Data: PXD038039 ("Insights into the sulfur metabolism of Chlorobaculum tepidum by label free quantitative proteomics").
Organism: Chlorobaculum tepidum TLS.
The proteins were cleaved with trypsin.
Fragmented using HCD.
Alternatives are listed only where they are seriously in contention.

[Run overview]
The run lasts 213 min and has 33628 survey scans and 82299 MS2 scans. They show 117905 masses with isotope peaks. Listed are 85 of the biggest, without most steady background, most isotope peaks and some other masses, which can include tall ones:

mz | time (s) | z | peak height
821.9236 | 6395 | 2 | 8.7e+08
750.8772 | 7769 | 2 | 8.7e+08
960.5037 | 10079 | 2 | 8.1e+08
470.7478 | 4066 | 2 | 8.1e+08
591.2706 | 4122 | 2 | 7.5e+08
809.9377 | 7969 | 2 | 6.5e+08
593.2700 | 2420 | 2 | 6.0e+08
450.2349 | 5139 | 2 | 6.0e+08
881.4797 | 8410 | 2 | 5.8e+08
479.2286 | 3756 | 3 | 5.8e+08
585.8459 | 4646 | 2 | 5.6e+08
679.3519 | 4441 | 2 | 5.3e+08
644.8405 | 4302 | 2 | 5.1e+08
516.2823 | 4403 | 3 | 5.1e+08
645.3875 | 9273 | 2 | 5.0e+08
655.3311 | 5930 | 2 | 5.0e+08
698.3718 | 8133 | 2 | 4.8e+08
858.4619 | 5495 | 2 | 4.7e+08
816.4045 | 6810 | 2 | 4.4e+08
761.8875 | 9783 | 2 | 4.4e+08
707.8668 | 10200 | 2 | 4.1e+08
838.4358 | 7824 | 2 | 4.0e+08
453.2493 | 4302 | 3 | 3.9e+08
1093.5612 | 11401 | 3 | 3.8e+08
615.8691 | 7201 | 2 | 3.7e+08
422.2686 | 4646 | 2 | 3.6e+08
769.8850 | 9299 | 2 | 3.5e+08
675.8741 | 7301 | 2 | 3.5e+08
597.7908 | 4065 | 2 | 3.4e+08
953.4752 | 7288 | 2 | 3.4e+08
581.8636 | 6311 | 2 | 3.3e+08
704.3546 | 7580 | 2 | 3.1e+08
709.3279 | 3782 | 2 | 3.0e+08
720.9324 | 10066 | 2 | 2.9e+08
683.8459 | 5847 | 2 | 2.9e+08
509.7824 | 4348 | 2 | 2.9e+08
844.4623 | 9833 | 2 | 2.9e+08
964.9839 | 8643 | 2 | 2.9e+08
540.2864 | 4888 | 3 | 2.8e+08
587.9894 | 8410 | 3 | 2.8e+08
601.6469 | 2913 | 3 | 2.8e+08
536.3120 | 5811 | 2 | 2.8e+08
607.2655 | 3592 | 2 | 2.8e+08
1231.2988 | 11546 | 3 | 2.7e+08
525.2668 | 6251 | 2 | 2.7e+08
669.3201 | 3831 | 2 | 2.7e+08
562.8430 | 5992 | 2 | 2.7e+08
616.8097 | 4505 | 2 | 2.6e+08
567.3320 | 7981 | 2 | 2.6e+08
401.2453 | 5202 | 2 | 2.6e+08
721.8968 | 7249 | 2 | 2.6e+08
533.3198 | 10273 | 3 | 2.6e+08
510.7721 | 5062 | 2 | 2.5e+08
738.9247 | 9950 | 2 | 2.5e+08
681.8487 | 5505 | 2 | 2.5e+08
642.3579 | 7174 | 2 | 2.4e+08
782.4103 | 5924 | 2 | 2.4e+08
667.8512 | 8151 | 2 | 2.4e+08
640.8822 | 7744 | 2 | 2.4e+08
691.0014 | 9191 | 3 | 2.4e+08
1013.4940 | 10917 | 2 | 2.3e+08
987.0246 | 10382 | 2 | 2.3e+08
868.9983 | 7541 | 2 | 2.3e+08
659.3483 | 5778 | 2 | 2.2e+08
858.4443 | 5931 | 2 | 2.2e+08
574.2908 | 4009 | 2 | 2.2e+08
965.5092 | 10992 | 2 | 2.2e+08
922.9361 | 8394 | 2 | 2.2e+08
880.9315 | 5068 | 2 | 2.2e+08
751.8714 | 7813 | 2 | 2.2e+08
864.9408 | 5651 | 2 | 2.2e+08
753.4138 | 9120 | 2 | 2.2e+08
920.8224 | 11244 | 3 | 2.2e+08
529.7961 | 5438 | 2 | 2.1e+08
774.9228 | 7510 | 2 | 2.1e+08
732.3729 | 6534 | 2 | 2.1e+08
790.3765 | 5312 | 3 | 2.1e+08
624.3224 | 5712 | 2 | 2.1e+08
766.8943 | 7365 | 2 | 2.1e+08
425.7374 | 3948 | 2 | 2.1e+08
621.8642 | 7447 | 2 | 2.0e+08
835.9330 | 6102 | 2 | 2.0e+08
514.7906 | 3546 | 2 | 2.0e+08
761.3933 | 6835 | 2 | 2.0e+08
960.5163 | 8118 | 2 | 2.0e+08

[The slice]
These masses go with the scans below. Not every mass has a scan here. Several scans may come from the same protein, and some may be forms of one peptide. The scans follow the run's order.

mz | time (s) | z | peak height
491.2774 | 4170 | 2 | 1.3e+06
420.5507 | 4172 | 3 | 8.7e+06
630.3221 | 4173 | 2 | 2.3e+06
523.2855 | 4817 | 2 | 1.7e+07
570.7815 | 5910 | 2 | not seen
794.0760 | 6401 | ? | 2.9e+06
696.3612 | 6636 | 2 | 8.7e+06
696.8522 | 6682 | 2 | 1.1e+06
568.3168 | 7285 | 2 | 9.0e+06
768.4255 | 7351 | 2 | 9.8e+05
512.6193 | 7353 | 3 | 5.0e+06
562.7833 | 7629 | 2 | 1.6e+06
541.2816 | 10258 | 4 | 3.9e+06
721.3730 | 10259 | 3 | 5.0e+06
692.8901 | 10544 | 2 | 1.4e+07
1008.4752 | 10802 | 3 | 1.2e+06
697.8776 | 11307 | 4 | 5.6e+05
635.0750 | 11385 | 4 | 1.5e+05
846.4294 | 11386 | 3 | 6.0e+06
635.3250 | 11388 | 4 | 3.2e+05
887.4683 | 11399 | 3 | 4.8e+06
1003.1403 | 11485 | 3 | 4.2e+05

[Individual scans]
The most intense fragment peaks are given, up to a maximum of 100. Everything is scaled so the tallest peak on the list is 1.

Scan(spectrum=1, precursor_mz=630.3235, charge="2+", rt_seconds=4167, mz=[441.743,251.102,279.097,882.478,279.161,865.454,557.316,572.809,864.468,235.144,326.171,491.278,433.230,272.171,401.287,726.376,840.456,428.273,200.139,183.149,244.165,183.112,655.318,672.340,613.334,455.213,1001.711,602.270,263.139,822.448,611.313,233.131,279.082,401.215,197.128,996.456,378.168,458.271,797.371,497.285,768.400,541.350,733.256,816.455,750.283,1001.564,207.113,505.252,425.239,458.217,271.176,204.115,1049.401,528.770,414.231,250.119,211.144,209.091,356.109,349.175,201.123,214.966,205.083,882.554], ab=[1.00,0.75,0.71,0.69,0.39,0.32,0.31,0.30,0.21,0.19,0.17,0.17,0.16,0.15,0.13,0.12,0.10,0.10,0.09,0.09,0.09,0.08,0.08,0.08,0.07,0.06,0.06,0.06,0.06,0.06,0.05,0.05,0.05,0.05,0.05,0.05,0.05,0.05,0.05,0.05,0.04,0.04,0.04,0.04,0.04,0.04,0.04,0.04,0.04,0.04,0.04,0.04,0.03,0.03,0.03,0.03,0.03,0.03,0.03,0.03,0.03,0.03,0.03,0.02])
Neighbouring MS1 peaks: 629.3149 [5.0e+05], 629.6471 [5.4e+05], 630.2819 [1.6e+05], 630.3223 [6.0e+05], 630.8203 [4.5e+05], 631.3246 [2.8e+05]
Identified fragments: 272.17 [y2 +PR]; 428.27 [y3 +R]; 557.32 [y4 +E]; 672.34 [y5 +D]; 882.48 [y7 +PI]; 441.74 [y7 2+]; 491.28 [y8 2+ +V]; 572.81 [y9 2+ +Y]; 279.10 [b2 +DY]; 378.17 [b3 +V]; 655.32 [y5-NH3]; 768.40 [y6-NH3]; 864.47 [y7-H2O]; 865.45 [y7-NH3]; 433.23 [y7-NH3 2+]; 251.10 [a2]; 183.15 [int PI-CO]; 197.13 [int VP]; 211.14 [int PI]; 235.14 [int YV-CO]; 263.14 [int YV]; 326.17 [int PID]; 425.24 [int VPID]; 455.21 [int PIDE]; 611.31 [int PIDER]
Top hit: DYVPIDERPR
Confidence: 99%
From: Citrate synthase (gltA, Q8KBF3)

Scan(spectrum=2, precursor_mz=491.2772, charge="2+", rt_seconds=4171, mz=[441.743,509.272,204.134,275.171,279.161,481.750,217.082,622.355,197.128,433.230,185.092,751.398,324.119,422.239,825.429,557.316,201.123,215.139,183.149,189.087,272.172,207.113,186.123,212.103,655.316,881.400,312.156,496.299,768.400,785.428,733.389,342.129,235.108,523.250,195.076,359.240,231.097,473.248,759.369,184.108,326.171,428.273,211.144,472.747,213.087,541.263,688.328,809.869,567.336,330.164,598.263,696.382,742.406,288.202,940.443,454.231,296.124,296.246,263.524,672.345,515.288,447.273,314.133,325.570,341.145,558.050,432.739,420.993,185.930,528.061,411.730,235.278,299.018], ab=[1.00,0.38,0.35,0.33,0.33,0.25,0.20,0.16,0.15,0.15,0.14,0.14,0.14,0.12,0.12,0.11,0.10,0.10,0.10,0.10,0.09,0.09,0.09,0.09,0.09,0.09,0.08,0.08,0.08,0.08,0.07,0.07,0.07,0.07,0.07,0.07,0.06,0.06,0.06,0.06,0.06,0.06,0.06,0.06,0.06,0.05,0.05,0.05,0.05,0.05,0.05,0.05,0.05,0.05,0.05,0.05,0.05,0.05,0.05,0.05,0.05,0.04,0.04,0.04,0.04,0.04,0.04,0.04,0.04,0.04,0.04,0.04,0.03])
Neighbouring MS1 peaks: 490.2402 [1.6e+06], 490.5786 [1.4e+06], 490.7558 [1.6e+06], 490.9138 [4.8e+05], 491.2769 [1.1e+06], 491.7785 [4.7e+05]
Against scan 1, the neutral mass is about 278.09 Da lighter. Shared peaks include that scan's y2, y3, y4, y5 and y7 2+.
Identified fragments: 272.17 [y2 +PR]; 428.27 [y3 +R]; 557.32 [y4 +E]; 279.16 [y4 2+]; 672.35 [y5 +D]; 785.43 [y6 +I]; 441.74 [y7 2+ +P]; 197.13 [b2 +VP]; 655.32 [y5-NH3]; 768.40 [y6-NH3]; 432.74 [y7-H2O 2+]; 433.23 [y7-NH3 2+]; 326.17 [int PID]
Top hit: VPIDERPR
Confidence: 99%
From: Citrate synthase (gltA, Q8KBF3)

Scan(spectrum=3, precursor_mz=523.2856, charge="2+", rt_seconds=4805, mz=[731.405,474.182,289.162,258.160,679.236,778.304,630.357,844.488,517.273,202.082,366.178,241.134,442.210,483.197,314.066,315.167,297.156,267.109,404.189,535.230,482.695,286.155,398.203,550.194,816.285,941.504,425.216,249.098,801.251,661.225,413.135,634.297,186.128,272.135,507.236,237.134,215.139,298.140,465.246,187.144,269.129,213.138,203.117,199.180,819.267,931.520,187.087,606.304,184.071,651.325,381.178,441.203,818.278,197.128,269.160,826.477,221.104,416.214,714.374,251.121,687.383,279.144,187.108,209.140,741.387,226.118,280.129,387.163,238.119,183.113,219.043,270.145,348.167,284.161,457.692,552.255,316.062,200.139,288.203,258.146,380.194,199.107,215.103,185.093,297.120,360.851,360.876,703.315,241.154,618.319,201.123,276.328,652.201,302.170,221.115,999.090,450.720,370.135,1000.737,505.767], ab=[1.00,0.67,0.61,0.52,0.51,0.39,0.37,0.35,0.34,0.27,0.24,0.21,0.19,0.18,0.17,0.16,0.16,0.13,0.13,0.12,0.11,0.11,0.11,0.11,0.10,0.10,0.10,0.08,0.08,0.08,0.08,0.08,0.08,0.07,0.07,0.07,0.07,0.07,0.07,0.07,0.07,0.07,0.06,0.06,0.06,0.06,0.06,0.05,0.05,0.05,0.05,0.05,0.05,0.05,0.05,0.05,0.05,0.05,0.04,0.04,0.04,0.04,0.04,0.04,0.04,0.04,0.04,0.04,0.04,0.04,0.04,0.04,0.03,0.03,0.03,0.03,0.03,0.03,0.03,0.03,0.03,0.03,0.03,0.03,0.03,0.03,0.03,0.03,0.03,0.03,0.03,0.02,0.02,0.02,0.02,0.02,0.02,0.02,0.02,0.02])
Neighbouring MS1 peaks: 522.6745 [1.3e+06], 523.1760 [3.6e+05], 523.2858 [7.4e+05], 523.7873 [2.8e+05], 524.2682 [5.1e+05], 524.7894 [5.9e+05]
Identified fragments: 289.16 [y2 +NR]; 404.19 [y3 +D]; 517.27 [y4 +I]; 630.36 [y5 +I]; 731.41 [y6 +T]; 844.49 [y7 +L]; 931.52 [y8 +S]; 202.08 [b2 +NS]; 315.17 [b3 +L]; 416.21 [b4 +T]; 272.14 [y2-NH3]; 387.16 [y3-NH3]; 714.37 [y6-NH3]; 826.48 [y7-H2O]; 184.07 [b2-H2O]; 297.16 [b3-H2O]; 298.14 [b3-NH3]; 398.20 [b4-H2O]; 284.16 [int SLT-H2O]; 302.17 [int SLT]
Top hit: NSLTIIDNR
Confidence: 99%
From: Citrate synthase (gltA, Q8KBF3)

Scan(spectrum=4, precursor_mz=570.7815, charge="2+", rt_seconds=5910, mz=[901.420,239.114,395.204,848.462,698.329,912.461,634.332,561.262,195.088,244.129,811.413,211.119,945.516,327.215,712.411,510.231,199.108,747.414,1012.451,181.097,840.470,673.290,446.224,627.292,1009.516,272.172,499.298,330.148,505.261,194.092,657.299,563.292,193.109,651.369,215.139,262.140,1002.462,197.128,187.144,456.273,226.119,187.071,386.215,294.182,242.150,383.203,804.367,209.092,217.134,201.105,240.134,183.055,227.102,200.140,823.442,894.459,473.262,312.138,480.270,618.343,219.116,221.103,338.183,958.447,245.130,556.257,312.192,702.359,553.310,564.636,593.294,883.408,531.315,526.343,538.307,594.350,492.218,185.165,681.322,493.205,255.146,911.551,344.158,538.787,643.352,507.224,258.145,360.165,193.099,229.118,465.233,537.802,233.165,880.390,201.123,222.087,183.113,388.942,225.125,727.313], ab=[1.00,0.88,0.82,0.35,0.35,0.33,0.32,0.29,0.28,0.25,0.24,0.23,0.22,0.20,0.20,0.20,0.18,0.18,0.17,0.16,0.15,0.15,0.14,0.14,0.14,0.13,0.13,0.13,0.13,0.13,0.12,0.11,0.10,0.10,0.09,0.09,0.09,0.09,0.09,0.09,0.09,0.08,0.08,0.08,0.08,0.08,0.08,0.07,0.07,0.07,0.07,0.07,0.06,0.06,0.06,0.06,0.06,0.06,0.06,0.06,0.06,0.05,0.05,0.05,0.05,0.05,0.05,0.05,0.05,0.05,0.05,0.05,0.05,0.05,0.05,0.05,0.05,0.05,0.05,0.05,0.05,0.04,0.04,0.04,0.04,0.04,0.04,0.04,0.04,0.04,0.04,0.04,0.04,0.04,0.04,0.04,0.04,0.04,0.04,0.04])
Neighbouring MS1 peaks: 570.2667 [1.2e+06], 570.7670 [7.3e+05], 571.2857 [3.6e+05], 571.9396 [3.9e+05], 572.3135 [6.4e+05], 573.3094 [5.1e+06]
Identified fragments: 556.26 [y4]; 627.29 [y5 +A]; 698.33 [y6 +A]; 811.41 [y7 +L]; 912.46 [y8 +T]; 1009.52 [y9 +P]; 505.26 [y9 2+]; 330.15 [b3 +MPT]; 563.29 [y5-CH4SO]; 634.33 [y6-CH4SO]; 747.41 [y7-CH4SO]; 848.46 [y8-CH4SO]; 894.46 [y8-H2O]; 945.52 [y9-CH4SO]; 473.26 [y9-CH4SO 2+]; 312.14 [b3-H2O]; 201.11 [a2]
Top hit: MPTLAAM[+15.9949]SFR
Confidence: 90%
From: Citrate synthase (gltA, Q8KBF3)
Further peaks fit a co-eluting peptide: DAIQNVLNPR/2 at m/z 570.31, with 187.07 [b2]; 272.17 [y2]; 386.22 [y3]; 499.30 [y4]; 712.41 [y6]; 840.47 [y7]

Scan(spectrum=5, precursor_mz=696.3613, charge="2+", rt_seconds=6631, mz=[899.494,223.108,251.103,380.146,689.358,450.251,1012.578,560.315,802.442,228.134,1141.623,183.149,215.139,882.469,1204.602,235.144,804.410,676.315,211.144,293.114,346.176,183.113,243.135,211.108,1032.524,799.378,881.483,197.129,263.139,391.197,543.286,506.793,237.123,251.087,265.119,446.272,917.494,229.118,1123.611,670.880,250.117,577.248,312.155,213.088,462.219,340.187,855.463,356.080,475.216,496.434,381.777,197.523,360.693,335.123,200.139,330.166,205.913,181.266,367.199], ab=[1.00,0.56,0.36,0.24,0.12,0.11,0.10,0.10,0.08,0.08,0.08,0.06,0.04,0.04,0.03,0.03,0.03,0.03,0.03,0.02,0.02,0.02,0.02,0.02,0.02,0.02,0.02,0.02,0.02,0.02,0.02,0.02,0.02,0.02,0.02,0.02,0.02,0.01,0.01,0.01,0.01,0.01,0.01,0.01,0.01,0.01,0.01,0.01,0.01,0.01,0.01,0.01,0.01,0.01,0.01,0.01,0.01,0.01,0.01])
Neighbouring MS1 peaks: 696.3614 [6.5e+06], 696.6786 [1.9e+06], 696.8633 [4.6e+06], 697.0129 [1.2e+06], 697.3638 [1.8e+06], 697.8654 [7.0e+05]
Identified fragments: 446.27 [y4]; 560.32 [y5 +N]; 689.36 [y6 +E]; 802.44 [y7 +I]; 899.49 [y8 +P]; 450.25 [y8 2+]; 1012.58 [y9 +L]; 506.79 [y9 2+]; 1141.62 [y10 +E]; 251.10 [b2 +SY]; 380.15 [b3 +E]; 543.29 [y5-NH3]; 881.48 [y8-H2O]; 882.47 [y8-NH3]; 1123.61 [y10-H2O]; 475.22 [b4-H2O]; 223.11 [a2]; 183.15 [int LP-CO]; 197.13 [int TI-H2O]; 211.14 [int LP]; 215.14 [int TI]; 243.14 [int EL]; 265.12 [int YE-CO]; 293.11 [int YE]; 340.19 [int ELP]
Top hit: SYELPIENGTIR
Confidence: 99%
From: Citrate synthase (gltA, Q8KBF3)
Further peaks fit a co-eluting peptide: LNYVETYTADIKVDDAEK/3 at m/z 696.35, with 228.13 [b2]; 391.20 [b3]; 462.22 [y4]; 577.25 [y5]; 676.32 [y6]; 804.41 [y7]; 917.49 [y8]; 1032.52 [y9]; 1204.60 [y11]

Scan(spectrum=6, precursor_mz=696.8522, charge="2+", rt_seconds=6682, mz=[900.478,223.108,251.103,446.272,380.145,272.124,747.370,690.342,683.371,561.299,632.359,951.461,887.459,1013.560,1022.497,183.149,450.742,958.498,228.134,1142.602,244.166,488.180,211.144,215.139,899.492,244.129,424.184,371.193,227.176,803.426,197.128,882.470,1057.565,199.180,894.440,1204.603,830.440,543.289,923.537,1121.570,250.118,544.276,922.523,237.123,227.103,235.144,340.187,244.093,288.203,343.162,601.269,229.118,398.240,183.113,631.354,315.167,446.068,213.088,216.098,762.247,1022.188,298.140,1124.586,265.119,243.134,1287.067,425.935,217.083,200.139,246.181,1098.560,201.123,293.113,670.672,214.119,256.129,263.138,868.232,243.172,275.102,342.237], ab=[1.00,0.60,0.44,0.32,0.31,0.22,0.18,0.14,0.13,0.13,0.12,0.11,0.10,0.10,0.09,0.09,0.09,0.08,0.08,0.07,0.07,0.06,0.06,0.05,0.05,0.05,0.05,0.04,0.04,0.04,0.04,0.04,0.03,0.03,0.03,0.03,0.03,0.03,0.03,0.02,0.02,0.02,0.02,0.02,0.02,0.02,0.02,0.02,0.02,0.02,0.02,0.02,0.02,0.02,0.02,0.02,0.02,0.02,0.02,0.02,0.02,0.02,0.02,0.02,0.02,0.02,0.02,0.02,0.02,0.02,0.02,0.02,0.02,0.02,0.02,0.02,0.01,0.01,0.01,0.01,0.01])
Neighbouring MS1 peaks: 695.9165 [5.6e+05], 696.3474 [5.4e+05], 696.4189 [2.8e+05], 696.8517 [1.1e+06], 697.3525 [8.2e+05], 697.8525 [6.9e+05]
Compared with scan 5, the neutral mass is about 0.98 Da heavier. The peaks in common include that scan's b2, b3 and y4. Shifted by that mass, divided by the ion's charge: that scan's y5 to 561.30, y6 to 690.34, y7 to 803.43, y8 to 900.48, y8 2+ to 450.74.
Identified fragments: 288.20 [y2 +IR]; 446.27 [y4 +GT]; 561.30 [y5 +N[+0.9840]]; 690.34 [y6 +E]; 803.43 [y7 +I]; 900.48 [y8 +P]; 450.74 [y8 2+]; 1013.56 [y9 +L]; 1142.60 [y10 +E]; 251.10 [b2 +SY]; 380.15 [b3 +E]; 543.29 [y5-H2O]; 544.28 [y5-NH3]; 882.47 [y8-H2O]; 1124.59 [y10-H2O]; 223.11 [a2]; 183.15 [int LP-CO]; 197.13 [int TI-H2O]; 211.14 [int LP]; 215.14 [int TI]; 243.13 [int EL]; 265.12 [int YE-CO]; 275.10 [int YE-H2O]; 293.11 [int YE]; 340.19 [int ELP]
Top hit: SYELPIEN[+0.9840]GTIR
Confidence: 99%
From: Citrate synthase (gltA, Q8KBF3)

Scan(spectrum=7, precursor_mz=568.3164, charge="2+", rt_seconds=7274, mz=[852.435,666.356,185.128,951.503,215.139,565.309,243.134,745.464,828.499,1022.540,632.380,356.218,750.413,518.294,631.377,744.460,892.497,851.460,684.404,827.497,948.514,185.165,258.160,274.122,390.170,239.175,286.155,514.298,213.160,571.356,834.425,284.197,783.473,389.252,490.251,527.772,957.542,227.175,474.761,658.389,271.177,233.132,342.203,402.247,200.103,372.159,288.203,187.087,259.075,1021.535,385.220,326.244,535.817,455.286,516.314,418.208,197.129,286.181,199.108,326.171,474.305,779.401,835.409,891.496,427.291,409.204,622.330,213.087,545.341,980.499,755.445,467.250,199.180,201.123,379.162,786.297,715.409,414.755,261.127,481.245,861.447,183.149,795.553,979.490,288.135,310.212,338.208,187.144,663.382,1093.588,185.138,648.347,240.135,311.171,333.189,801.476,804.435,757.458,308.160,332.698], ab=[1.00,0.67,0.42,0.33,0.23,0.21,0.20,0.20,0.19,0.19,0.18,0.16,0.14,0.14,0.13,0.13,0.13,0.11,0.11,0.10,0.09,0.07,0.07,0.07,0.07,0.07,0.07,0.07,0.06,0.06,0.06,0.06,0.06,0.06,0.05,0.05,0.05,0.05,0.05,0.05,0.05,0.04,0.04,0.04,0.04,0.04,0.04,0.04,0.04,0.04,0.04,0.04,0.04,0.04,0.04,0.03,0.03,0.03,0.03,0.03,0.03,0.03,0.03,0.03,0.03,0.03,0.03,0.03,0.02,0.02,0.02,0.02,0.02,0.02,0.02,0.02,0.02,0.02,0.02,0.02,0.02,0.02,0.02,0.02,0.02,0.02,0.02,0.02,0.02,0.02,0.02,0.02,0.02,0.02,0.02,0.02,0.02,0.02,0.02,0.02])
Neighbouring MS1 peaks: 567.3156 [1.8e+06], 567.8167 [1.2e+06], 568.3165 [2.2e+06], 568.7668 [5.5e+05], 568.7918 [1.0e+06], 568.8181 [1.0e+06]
Identified fragments: 288.20 [y2 +IR]; 402.25 [y3 +N]; 565.31 [y4 +Y]; 666.36 [y5 +T]; 852.44 [y6 +W]; 951.50 [y7 +V]; 1022.54 [y8 +A]; 185.13 [b2 +LA]; 284.20 [b3 +V]; 271.18 [y2-NH3]; 385.22 [y3-NH3]; 648.35 [y5-H2O]; 834.43 [y6-H2O]; 835.41 [y6-NH3]; 418.21 [y6-NH3 2+]; 467.25 [y7-H2O 2+]; 258.16 [int VW-CO]; 286.16 [int VW]; 288.14 [int WT]; 379.16 [int TYN]
Top hit: LAVWTYNIR
Confidence: 99%
From: Citrate synthase (gltA, Q8KBF3)
Further peaks fit a co-eluting peptide: LEM[+15.9949]LLETLR/2 at m/z 567.32, with 243.13 [b2]; 389.25 [y3]; 390.17 [b3]; 518.29 [y4]; 631.38 [y5]; 744.46 [y6]; 891.50 [y7]

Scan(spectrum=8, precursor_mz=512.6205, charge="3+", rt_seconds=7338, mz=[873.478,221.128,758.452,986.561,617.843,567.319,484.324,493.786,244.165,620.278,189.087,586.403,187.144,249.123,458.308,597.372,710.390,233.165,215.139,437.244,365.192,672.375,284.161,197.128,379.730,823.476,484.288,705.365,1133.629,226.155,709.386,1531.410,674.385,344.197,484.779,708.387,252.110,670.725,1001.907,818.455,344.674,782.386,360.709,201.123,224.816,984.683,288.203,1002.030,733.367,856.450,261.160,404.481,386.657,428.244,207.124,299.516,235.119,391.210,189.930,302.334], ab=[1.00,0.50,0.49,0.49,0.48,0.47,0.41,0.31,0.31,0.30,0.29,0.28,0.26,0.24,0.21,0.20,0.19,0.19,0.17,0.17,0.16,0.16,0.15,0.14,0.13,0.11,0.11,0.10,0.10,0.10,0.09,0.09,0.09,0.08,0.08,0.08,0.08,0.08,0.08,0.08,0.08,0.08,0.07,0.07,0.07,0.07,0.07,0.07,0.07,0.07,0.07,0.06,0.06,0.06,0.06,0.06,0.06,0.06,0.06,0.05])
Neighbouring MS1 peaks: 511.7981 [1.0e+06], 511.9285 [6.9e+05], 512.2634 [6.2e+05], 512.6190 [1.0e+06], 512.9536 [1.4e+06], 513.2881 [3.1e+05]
Identified fragments: 288.20 [y2 +LR]; 458.31 [y4 +GI]; 586.40 [y5 +K]; 758.45 [y7 +GD]; 379.73 [y7 2+]; 873.48 [y8 +D]; 437.24 [y8 2+]; 986.56 [y9 +I]; 493.79 [y9 2+]; 1133.63 [y10 +F]; 567.32 [y10 2+]; 617.84 [y11 2+ +T]; 674.39 [y12 2+ +I]; 189.09 [b2 +ST]; 856.45 [y8-NH3]; 484.78 [y9-H2O 2+]; 284.16 [b3-H2O]; 187.14 [int TI-CO]; 197.13 [int TI-H2O]; 215.14 [int TI]; 221.13 [int TF-CO]; 233.17 [int FI-CO]; 249.12 [int TF]; 261.16 [int FI]
Top hit: STITFIDGDKGILR
Confidence: 99%
From: Citrate synthase (gltA, Q8KBF3)

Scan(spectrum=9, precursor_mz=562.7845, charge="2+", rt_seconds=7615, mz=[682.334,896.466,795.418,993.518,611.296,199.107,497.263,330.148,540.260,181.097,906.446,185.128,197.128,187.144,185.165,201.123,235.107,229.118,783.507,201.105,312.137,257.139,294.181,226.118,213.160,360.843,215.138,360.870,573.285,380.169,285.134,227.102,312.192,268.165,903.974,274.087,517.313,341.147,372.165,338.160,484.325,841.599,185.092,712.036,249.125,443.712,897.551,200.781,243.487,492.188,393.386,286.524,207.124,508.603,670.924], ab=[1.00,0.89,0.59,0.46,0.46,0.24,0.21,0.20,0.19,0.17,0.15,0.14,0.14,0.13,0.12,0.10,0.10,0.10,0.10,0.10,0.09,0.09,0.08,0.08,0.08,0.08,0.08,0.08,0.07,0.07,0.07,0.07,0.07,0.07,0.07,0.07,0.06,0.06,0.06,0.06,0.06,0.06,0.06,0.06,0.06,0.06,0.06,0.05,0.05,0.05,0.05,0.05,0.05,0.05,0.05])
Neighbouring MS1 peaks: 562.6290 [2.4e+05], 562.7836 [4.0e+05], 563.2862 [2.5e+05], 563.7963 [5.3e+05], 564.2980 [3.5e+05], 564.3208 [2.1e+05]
Against scan 4, the neutral mass is about 15.99 Da lighter. Recurring here: scan 4's b3. Shifted by that mass: that scan's y4 to 540.26, y5 to 611.30, y6 to 682.33, y7 to 795.42, y8 to 896.47.
Identified fragments: 540.26 [y4]; 611.30 [y5 +A]; 682.33 [y6 +A]; 795.42 [y7 +L]; 896.47 [y8 +T]; 993.52 [y9 +P]; 497.26 [y9 2+]; 330.15 [b3 +MPT]; 312.14 [b3-H2O]; 201.11 [a2]; 181.10 [int PT-H2O]; 185.13 [int LA]; 187.14 [int TL-CO]; 197.13 [int TL-H2O]; 199.11 [int PT]; 215.14 [int TL]; 235.11 [int SF]; 294.18 [int PTL-H2O]; 312.19 [int PTL]
Top hit: MPTLAAMSFR
Confidence: 99%
From: Citrate synthase (gltA, Q8KBF3)

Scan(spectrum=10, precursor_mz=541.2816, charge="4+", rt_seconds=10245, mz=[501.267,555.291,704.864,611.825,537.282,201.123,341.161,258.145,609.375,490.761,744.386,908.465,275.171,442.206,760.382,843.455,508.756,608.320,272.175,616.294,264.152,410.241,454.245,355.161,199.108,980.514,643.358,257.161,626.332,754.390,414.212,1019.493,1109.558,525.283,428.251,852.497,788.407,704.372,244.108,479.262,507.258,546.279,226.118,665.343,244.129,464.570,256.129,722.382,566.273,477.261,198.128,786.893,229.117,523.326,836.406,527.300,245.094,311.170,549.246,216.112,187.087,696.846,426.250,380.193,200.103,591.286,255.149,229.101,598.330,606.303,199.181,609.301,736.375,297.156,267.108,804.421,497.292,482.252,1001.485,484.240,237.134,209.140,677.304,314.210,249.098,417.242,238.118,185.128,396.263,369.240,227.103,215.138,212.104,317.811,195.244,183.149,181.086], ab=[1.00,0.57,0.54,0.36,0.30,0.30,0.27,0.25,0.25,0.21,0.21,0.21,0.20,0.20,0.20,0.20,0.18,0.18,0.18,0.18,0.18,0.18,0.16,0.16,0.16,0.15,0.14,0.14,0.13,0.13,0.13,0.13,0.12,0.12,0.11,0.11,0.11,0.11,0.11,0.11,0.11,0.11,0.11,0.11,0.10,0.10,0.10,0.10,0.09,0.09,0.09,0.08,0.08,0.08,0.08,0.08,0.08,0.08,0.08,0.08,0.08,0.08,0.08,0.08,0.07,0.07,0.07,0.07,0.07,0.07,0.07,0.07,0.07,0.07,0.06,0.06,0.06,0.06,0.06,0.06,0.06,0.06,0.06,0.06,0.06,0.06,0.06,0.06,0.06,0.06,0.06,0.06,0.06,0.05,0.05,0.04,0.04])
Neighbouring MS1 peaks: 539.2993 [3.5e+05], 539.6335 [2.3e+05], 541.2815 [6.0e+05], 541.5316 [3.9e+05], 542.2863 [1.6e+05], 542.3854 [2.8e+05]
Identified fragments: 275.17 [y2 +QK]; 501.27 [y4 +PE]; 616.29 [y5 +D]; 744.39 [y6 +K]; 843.46 [y7 +V]; 980.51 [y8 +H]; 490.76 [y8 2+]; 1109.56 [y9 +E]; 611.83 [y10 2+ +I]; 704.86 [y11 2+ +W]; 199.11 [b2 +TP]; 256.13 [b3 +G]; 442.21 [b4 +W]; 555.29 [b5 +L]; 626.33 [b6 +A]; 754.39 [b7 +Q]; 257.16 [y2-H2O]; 258.15 [y2-NH3]; 484.24 [y4-NH3]; 482.25 [y8-NH3 2+]; 546.28 [y9-H2O 2+]; 760.38 [y12-NH3 2+]; 238.12 [b3-H2O]; 537.28 [b5-H2O]; 608.32 [b6-H2O]; 736.38 [b7-H2O]; 414.21 [a4]; 527.30 [a5]; 185.13 [int LA]; 200.10 [int AQ]; 209.14 [int HV-CO]; 216.11 [int GW-CO]; 227.10 [int PE]; 237.13 [int HV]; 244.11 [int GW]; 244.13 [int KD]; 249.10 [int EH-H2O]; 267.11 [int EH]; 341.16 [int PGW]; 355.16 [int PEQ]; 380.19 [int IEH]; 454.25 [int PGWL]; 479.26 [int IEHV]; 525.28 [int PGWLA]; 566.27 [int WIEH]
Top hit: TPGWLAQWIEHVKDPEQK
Confidence: 99%
From: Citrate synthase (gltA, Q8KBF3)

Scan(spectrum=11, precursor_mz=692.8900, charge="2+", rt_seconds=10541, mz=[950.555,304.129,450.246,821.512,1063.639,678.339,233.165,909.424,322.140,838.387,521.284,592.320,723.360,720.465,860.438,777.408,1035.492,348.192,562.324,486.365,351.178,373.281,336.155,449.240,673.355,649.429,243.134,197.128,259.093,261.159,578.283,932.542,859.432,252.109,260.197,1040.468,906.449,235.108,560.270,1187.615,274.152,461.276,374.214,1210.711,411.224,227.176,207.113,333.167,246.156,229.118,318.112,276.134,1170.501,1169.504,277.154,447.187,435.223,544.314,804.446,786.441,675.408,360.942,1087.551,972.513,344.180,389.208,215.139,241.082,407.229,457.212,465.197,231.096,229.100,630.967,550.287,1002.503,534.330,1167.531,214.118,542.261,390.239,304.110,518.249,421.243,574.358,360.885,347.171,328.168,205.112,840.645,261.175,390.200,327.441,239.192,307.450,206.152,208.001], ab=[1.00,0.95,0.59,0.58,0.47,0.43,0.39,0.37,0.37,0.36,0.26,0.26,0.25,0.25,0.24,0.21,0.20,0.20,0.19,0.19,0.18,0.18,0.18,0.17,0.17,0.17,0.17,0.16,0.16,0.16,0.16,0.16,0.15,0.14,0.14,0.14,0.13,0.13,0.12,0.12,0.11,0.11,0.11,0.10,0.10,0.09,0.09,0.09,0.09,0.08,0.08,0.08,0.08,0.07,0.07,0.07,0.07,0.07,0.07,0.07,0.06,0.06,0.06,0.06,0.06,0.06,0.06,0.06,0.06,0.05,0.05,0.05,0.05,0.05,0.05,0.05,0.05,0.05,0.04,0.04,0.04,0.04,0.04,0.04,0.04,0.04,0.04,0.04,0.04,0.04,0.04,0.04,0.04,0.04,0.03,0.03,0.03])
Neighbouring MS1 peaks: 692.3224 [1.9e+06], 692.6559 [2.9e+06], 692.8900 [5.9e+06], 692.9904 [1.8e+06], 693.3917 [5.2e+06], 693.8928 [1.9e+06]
Identified fragments: 260.20 [y2 +IK]; 373.28 [y3 +L]; 486.37 [y4 +L]; 649.43 [y5 +Y]; 720.47 [y6 +A]; 821.51 [y7 +T]; 950.56 [y8 +E]; 1063.64 [y9 +L]; 1210.71 [y10 +F]; 322.14 [b3 +SSF]; 435.22 [b4 +L]; 932.54 [y8-H2O]; 304.13 [b3-H2O]; 407.23 [a4]; 336.16 [int TAY]; 344.18 [int LET]; 348.19 [int SFL]; 390.20 [int FLE]; 390.24 [int YLL]; 449.24 [int TAYL]; 461.28 [int AYLL]; 465.20 [int ETAY]
Top hit: SSFLETAYLLIK
Confidence: 99%
From: Citrate synthase (gltA, Q8KBF3)
Further peaks fit a co-eluting peptide: HNVVPMVEEMADMAFQAR/3 at m/z 692.32, with 246.16 [y2]; 252.11 [b2]; 351.18 [b3]; 374.21 [y3]; 450.25 [b4]; 521.28 [y4]; 592.32 [y5]; 678.34 [b6]; 723.36 [y6]; 777.41 [b7]; 838.39 [y7]; 906.45 [b8]; 909.42 [y8]; 1035.49 [b9]; 1040.47 [y9]; 1169.50 [y10]

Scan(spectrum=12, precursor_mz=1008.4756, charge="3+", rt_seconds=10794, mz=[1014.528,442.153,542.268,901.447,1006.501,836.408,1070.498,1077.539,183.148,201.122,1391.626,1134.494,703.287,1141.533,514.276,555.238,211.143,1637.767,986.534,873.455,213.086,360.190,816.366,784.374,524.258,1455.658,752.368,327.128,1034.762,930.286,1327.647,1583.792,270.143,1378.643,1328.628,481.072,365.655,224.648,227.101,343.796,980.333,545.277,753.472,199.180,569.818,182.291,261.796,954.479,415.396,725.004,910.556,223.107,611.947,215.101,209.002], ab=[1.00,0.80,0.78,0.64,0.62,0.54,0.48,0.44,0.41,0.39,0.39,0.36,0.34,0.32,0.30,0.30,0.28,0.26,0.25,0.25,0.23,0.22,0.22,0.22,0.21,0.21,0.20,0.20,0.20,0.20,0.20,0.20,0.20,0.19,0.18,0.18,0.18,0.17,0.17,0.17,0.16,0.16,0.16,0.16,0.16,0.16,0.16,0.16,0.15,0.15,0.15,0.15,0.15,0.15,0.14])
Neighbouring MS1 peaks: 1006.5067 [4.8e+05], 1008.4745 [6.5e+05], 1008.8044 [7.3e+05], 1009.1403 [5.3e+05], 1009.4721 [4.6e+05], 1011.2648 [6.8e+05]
Identified fragments: 703.29 [y5]; 816.37 [y6 +L]; 1134.49 [y9 +GNF]; 542.27 [b5]; 901.45 [b8 +PYV]; 1014.53 [b9 +L]; 1455.66 [b13]; 752.37 [y6-CH4SO]; 1070.50 [y9-CH4SO]; 1141.53 [y10-CH4SO]; 1391.63 [y24-NH3 2+]; 524.26 [b5-H2O]; 784.37 [b7-H2O]; 1637.77 [b15-H2O]; 514.28 [a5]; 873.46 [a8]; 986.53 [a9]; 327.13 [int PDN]; 360.19 [int PYV]; 442.15 [int PDND]; 555.24 [int PDNDL]
Top hit: HSLGFPYVLPDNDLSYAGNFLSM[+15.9949]M[+15.9949]FR
Confidence: 90%
From: Citrate synthase (gltA, Q8KBF3)

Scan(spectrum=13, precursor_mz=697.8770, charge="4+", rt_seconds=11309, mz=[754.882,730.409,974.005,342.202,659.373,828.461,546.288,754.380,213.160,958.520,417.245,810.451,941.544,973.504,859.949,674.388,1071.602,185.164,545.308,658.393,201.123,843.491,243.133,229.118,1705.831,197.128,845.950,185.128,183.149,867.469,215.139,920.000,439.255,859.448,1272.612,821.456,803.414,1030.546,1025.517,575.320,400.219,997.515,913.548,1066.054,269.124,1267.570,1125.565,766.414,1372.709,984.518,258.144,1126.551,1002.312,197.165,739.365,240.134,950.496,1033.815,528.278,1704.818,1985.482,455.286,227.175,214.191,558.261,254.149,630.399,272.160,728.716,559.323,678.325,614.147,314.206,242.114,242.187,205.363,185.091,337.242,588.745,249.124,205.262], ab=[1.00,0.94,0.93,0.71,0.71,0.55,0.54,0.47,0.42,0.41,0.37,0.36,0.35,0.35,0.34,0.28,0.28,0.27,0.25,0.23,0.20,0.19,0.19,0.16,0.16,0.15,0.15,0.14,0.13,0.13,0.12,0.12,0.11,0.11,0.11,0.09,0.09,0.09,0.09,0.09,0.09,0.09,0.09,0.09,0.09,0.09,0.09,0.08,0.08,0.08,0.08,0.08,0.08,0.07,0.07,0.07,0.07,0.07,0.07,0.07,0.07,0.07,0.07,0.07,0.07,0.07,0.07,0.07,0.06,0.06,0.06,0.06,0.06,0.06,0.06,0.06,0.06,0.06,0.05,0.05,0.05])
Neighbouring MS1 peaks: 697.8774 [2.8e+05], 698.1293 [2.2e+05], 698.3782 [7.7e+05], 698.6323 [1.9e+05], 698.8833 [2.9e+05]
Identified fragments: 417.25 [y3 +LER]; 546.29 [y4 +E]; 659.37 [y5 +I]; 730.41 [y6 +A]; 843.49 [y7 +I]; 958.52 [y8 +D]; 1071.60 [y9 +L]; 920.00 [y16 2+]; 984.52 [y17 2+ +E]; 242.19 [b2 +KI]; 575.32 [b5 +AFD]; 674.39 [b6 +V]; 821.46 [b7 +F]; 950.50 [b8 +E]; 754.38 [b13 2+]; 859.45 [b15 2+ +PL]; 973.50 [b17 2+ +LD]; 400.22 [y3-NH3]; 528.28 [y4-H2O]; 214.19 [a2]; 342.20 [int LLD]; 439.26 [int PLLD]; 455.29 [int LLDI]
Top hit: KIAFDVFEETGRNPLLDIAIELER
Confidence: 99%
From: Citrate synthase (gltA, Q8KBF3)

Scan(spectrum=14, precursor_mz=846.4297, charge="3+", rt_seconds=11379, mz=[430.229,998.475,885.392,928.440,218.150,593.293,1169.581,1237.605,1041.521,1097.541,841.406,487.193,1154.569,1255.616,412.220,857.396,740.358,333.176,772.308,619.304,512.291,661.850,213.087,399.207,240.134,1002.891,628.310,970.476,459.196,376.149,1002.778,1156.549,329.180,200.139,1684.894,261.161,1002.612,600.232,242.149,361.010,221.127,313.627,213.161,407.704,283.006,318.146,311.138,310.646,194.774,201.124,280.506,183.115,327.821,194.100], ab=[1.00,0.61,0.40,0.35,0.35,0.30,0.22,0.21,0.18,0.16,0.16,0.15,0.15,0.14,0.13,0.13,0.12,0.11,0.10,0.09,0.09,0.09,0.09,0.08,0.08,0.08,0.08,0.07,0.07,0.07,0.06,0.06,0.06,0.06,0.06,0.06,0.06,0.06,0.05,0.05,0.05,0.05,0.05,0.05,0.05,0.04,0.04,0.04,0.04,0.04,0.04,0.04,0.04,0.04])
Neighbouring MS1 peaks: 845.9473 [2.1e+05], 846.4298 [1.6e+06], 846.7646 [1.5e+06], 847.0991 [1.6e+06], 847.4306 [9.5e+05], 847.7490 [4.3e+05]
Identified fragments: 218.15 [y2 +AK]; 333.18 [y3 +D]; 430.23 [y4 +P]; 593.29 [y5 +Y]; 740.36 [y6 +F]; 841.41 [y7 +T]; 928.44 [y8 +S]; 1041.52 [y9 +L]; 1169.58 [y11 +GA]; 487.19 [b4]; 772.31 [b7 +PMG]; 885.39 [b8 +I]; 998.48 [b9 +L]; 1097.54 [b10 +V]; 1154.57 [b11 +G]; 1255.62 [b12 +T]; 628.31 [b12 2+]; 200.14 [y2-H2O]; 201.12 [y2-NH3]; 412.22 [y4-H2O]; 1237.61 [b12-H2O]; 619.30 [b12-H2O 2+]; 459.20 [a4]; 857.40 [a8]; 970.48 [a9]; 213.09 [int PD]; 213.16 [int LV]; 242.15 [int LGA]; 311.14 [int FY]; 329.18 [int GTLG]; 376.15 [int YPD]; 399.21 [int PMGI]; 512.29 [int PMGIL]
Top hit: YDAHPMGILVGTLGALSTFYPDAK
Confidence: 99%
From: Citrate synthase (gltA, Q8KBF3)

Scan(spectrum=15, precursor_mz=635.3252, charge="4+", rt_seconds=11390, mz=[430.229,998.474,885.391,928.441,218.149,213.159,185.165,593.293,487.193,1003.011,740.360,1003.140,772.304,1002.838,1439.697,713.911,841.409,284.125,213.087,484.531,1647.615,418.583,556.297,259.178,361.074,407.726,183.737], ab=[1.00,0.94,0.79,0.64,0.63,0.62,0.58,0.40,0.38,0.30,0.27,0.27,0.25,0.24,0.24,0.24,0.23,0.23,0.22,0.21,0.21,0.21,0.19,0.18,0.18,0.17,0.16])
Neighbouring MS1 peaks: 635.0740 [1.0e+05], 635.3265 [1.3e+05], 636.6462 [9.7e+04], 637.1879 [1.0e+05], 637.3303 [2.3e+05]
Identified fragments: 218.15 [y2 +AK]; 430.23 [y4 +PD]; 593.29 [y5 +Y]; 740.36 [y6 +F]; 841.41 [y7 +T]; 928.44 [y8 +S]; 487.19 [b4]; 772.30 [b7 +PMG]; 885.39 [b8 +I]; 998.47 [b9 +L]; 185.17 [int LV-CO]; 213.09 [int PD]; 213.16 [int LV]; 284.13 [int PDA]
Top hit: YDAHPMGILVGTLGALSTFYPDAK isolated at M+1
Confidence: 90%
From: Citrate synthase (gltA, Q8KBF3)

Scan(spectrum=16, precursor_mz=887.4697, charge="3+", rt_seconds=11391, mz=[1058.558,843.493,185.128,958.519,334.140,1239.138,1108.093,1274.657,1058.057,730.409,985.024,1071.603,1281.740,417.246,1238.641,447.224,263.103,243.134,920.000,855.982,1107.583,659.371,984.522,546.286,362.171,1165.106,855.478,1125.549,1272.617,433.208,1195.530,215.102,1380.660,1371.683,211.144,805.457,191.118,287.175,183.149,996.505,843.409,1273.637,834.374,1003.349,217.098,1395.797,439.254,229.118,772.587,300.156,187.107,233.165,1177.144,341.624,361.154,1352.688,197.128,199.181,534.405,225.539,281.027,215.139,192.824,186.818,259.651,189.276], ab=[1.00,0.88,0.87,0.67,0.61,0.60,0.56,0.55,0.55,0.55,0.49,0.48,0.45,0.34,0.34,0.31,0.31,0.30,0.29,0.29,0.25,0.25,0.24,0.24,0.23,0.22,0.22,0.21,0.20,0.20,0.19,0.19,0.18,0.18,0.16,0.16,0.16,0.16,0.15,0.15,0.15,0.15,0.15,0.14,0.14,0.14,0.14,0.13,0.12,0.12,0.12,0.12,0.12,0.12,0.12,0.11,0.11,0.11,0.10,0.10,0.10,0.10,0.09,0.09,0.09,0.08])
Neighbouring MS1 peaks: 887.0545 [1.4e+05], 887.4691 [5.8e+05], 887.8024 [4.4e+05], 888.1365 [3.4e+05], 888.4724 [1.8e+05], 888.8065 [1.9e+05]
Against scan 13, the neutral mass is about 128.09 Da lighter. Shared peaks include scan 13's y3, y5, y6, y7, y8, y9, y16 2+ and y17 2+. Moved by the same mass: that scan's b5 to 447.22 (b4 here), b6 to 546.29 (b5 here).
Identified fragments: 417.25 [y3 +LER]; 659.37 [y5 +IE]; 730.41 [y6 +A]; 843.49 [y7 +I]; 958.52 [y8 +D]; 1071.60 [y9 +L]; 1281.74 [y11 +PL]; 855.48 [y15 2+]; 920.00 [y16 2+ +E]; 984.52 [y17 2+ +E]; 1107.58 [y19 2+ +VF]; 1165.11 [y20 2+ +D]; 1238.64 [y21 2+ +F]; 185.13 [b2 +IA]; 447.22 [b4 +FD]; 546.29 [b5 +V]; 1058.06 [b19 2+]; 183.15 [int PL-CO]; 187.11 [int DV-CO]; 211.14 [int PL]; 215.10 [int DV]; 215.14 [int IE-CO]; 229.12 [int LD]; 243.13 [int IE]; 263.10 [int FD]; 300.16 [int DIA]; 334.14 [int AFD]; 362.17 [int FDV]; 433.21 [int AFDV]; 439.25 [int PLLD]; 855.98 [y15 2+ iso1]; 985.02 [y17 2+ iso1]; 1058.56 [b19 2+ iso1]; 1108.09 [y19 2+ iso1]; 1239.14 [y21 2+ iso1]
Top hit: IAFDVFEETGRNPLLDIAIELER
Confidence: 99%
From: Citrate synthase (gltA, Q8KBF3)

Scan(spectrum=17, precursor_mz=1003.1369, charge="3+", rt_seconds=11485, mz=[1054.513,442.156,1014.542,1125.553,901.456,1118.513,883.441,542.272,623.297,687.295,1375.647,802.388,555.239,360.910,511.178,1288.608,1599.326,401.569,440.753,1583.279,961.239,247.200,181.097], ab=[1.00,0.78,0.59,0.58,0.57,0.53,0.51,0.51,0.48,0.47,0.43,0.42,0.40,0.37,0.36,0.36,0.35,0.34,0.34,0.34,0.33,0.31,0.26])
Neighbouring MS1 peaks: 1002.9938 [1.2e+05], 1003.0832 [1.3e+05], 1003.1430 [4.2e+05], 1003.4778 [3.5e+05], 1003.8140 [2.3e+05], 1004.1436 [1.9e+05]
Identified fragments: 687.30 [y5]; 1118.51 [y9]; 542.27 [b5]; 802.39 [b7 +PY]; 901.46 [b8 +V]; 1014.54 [b9 +L]; 623.30 [y5-CH4SO]; 1054.51 [y9-CH4SO]; 1125.55 [y10-CH4SO]; 1288.61 [y11-CH4SO]; 1375.65 [y12-CH4SO]; 883.44 [b8-H2O]; 442.16 [int PDND]; 555.24 [int PDNDL]
Top hit: HSLGFPYVLPDNDLSYAGNFLSMM[+15.9949]FR
Confidence: 30%
Competing matches: HSLGFPYVLPDNDLSYAGNFLSM[+15.9949]MFR (25%)
From: Citrate synthase (gltA, Q8KBF3), if the peptide is right

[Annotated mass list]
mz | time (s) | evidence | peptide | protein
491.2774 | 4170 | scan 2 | VPIDERPR | gltA
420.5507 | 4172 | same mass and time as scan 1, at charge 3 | DYVPIDERPR | gltA
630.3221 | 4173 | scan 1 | DYVPIDERPR | gltA
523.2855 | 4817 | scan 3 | NSLTIIDNR | gltA
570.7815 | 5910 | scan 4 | MPTLAAM[+15.9949]SFR | gltA
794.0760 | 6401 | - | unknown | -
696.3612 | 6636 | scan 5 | SYELPIENGTIR | gltA
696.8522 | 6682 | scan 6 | SYELPIEN[+0.9840]GTIR | gltA
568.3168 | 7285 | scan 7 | LAVWTYNIR | gltA
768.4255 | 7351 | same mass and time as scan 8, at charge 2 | STITFIDGDKGILR | gltA
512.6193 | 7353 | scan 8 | STITFIDGDKGILR | gltA
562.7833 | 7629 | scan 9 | MPTLAAMSFR | gltA
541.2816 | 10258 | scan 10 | TPGWLAQWIEHVKDPEQK | gltA
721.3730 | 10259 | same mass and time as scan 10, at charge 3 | TPGWLAQWIEHVKDPEQK | gltA
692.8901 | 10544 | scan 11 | SSFLETAYLLIK | gltA
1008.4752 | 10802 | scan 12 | HSLGFPYVLPDNDLSYAGNFLSM[+15.9949]M[+15.9949]FR | gltA
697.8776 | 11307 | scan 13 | KIAFDVFEETGRNPLLDIAIELER | gltA
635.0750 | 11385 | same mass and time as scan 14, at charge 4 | YDAHPMGILVGTLGALSTFYPDAK | gltA
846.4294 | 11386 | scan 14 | YDAHPMGILVGTLGALSTFYPDAK | gltA
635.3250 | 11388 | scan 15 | YDAHPMGILVGTLGALSTFYPDAK isolated at M+1 | gltA
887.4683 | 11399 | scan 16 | IAFDVFEETGRNPLLDIAIELER | gltA
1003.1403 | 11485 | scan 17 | HSLGFPYVLPDNDLSYAGNFLSMM[+15.9949]FR (only a guess) | gltA, if the peptide is right

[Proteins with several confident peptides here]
- Scans 1, 2, 3, 4, 5, 6, 7, 8, 9, 10, 11, 12, 13, 14, 15 and 16: 13 peptides of Citrate synthase (gltA, Q8KBF3). These scans cover residues 8-16, 20-31, 62-75, 88-99, 108-116, 134-157, 176-211, 326-349, 393-410 and 425-434 of its 447 residues. Scan 17 may belong here too.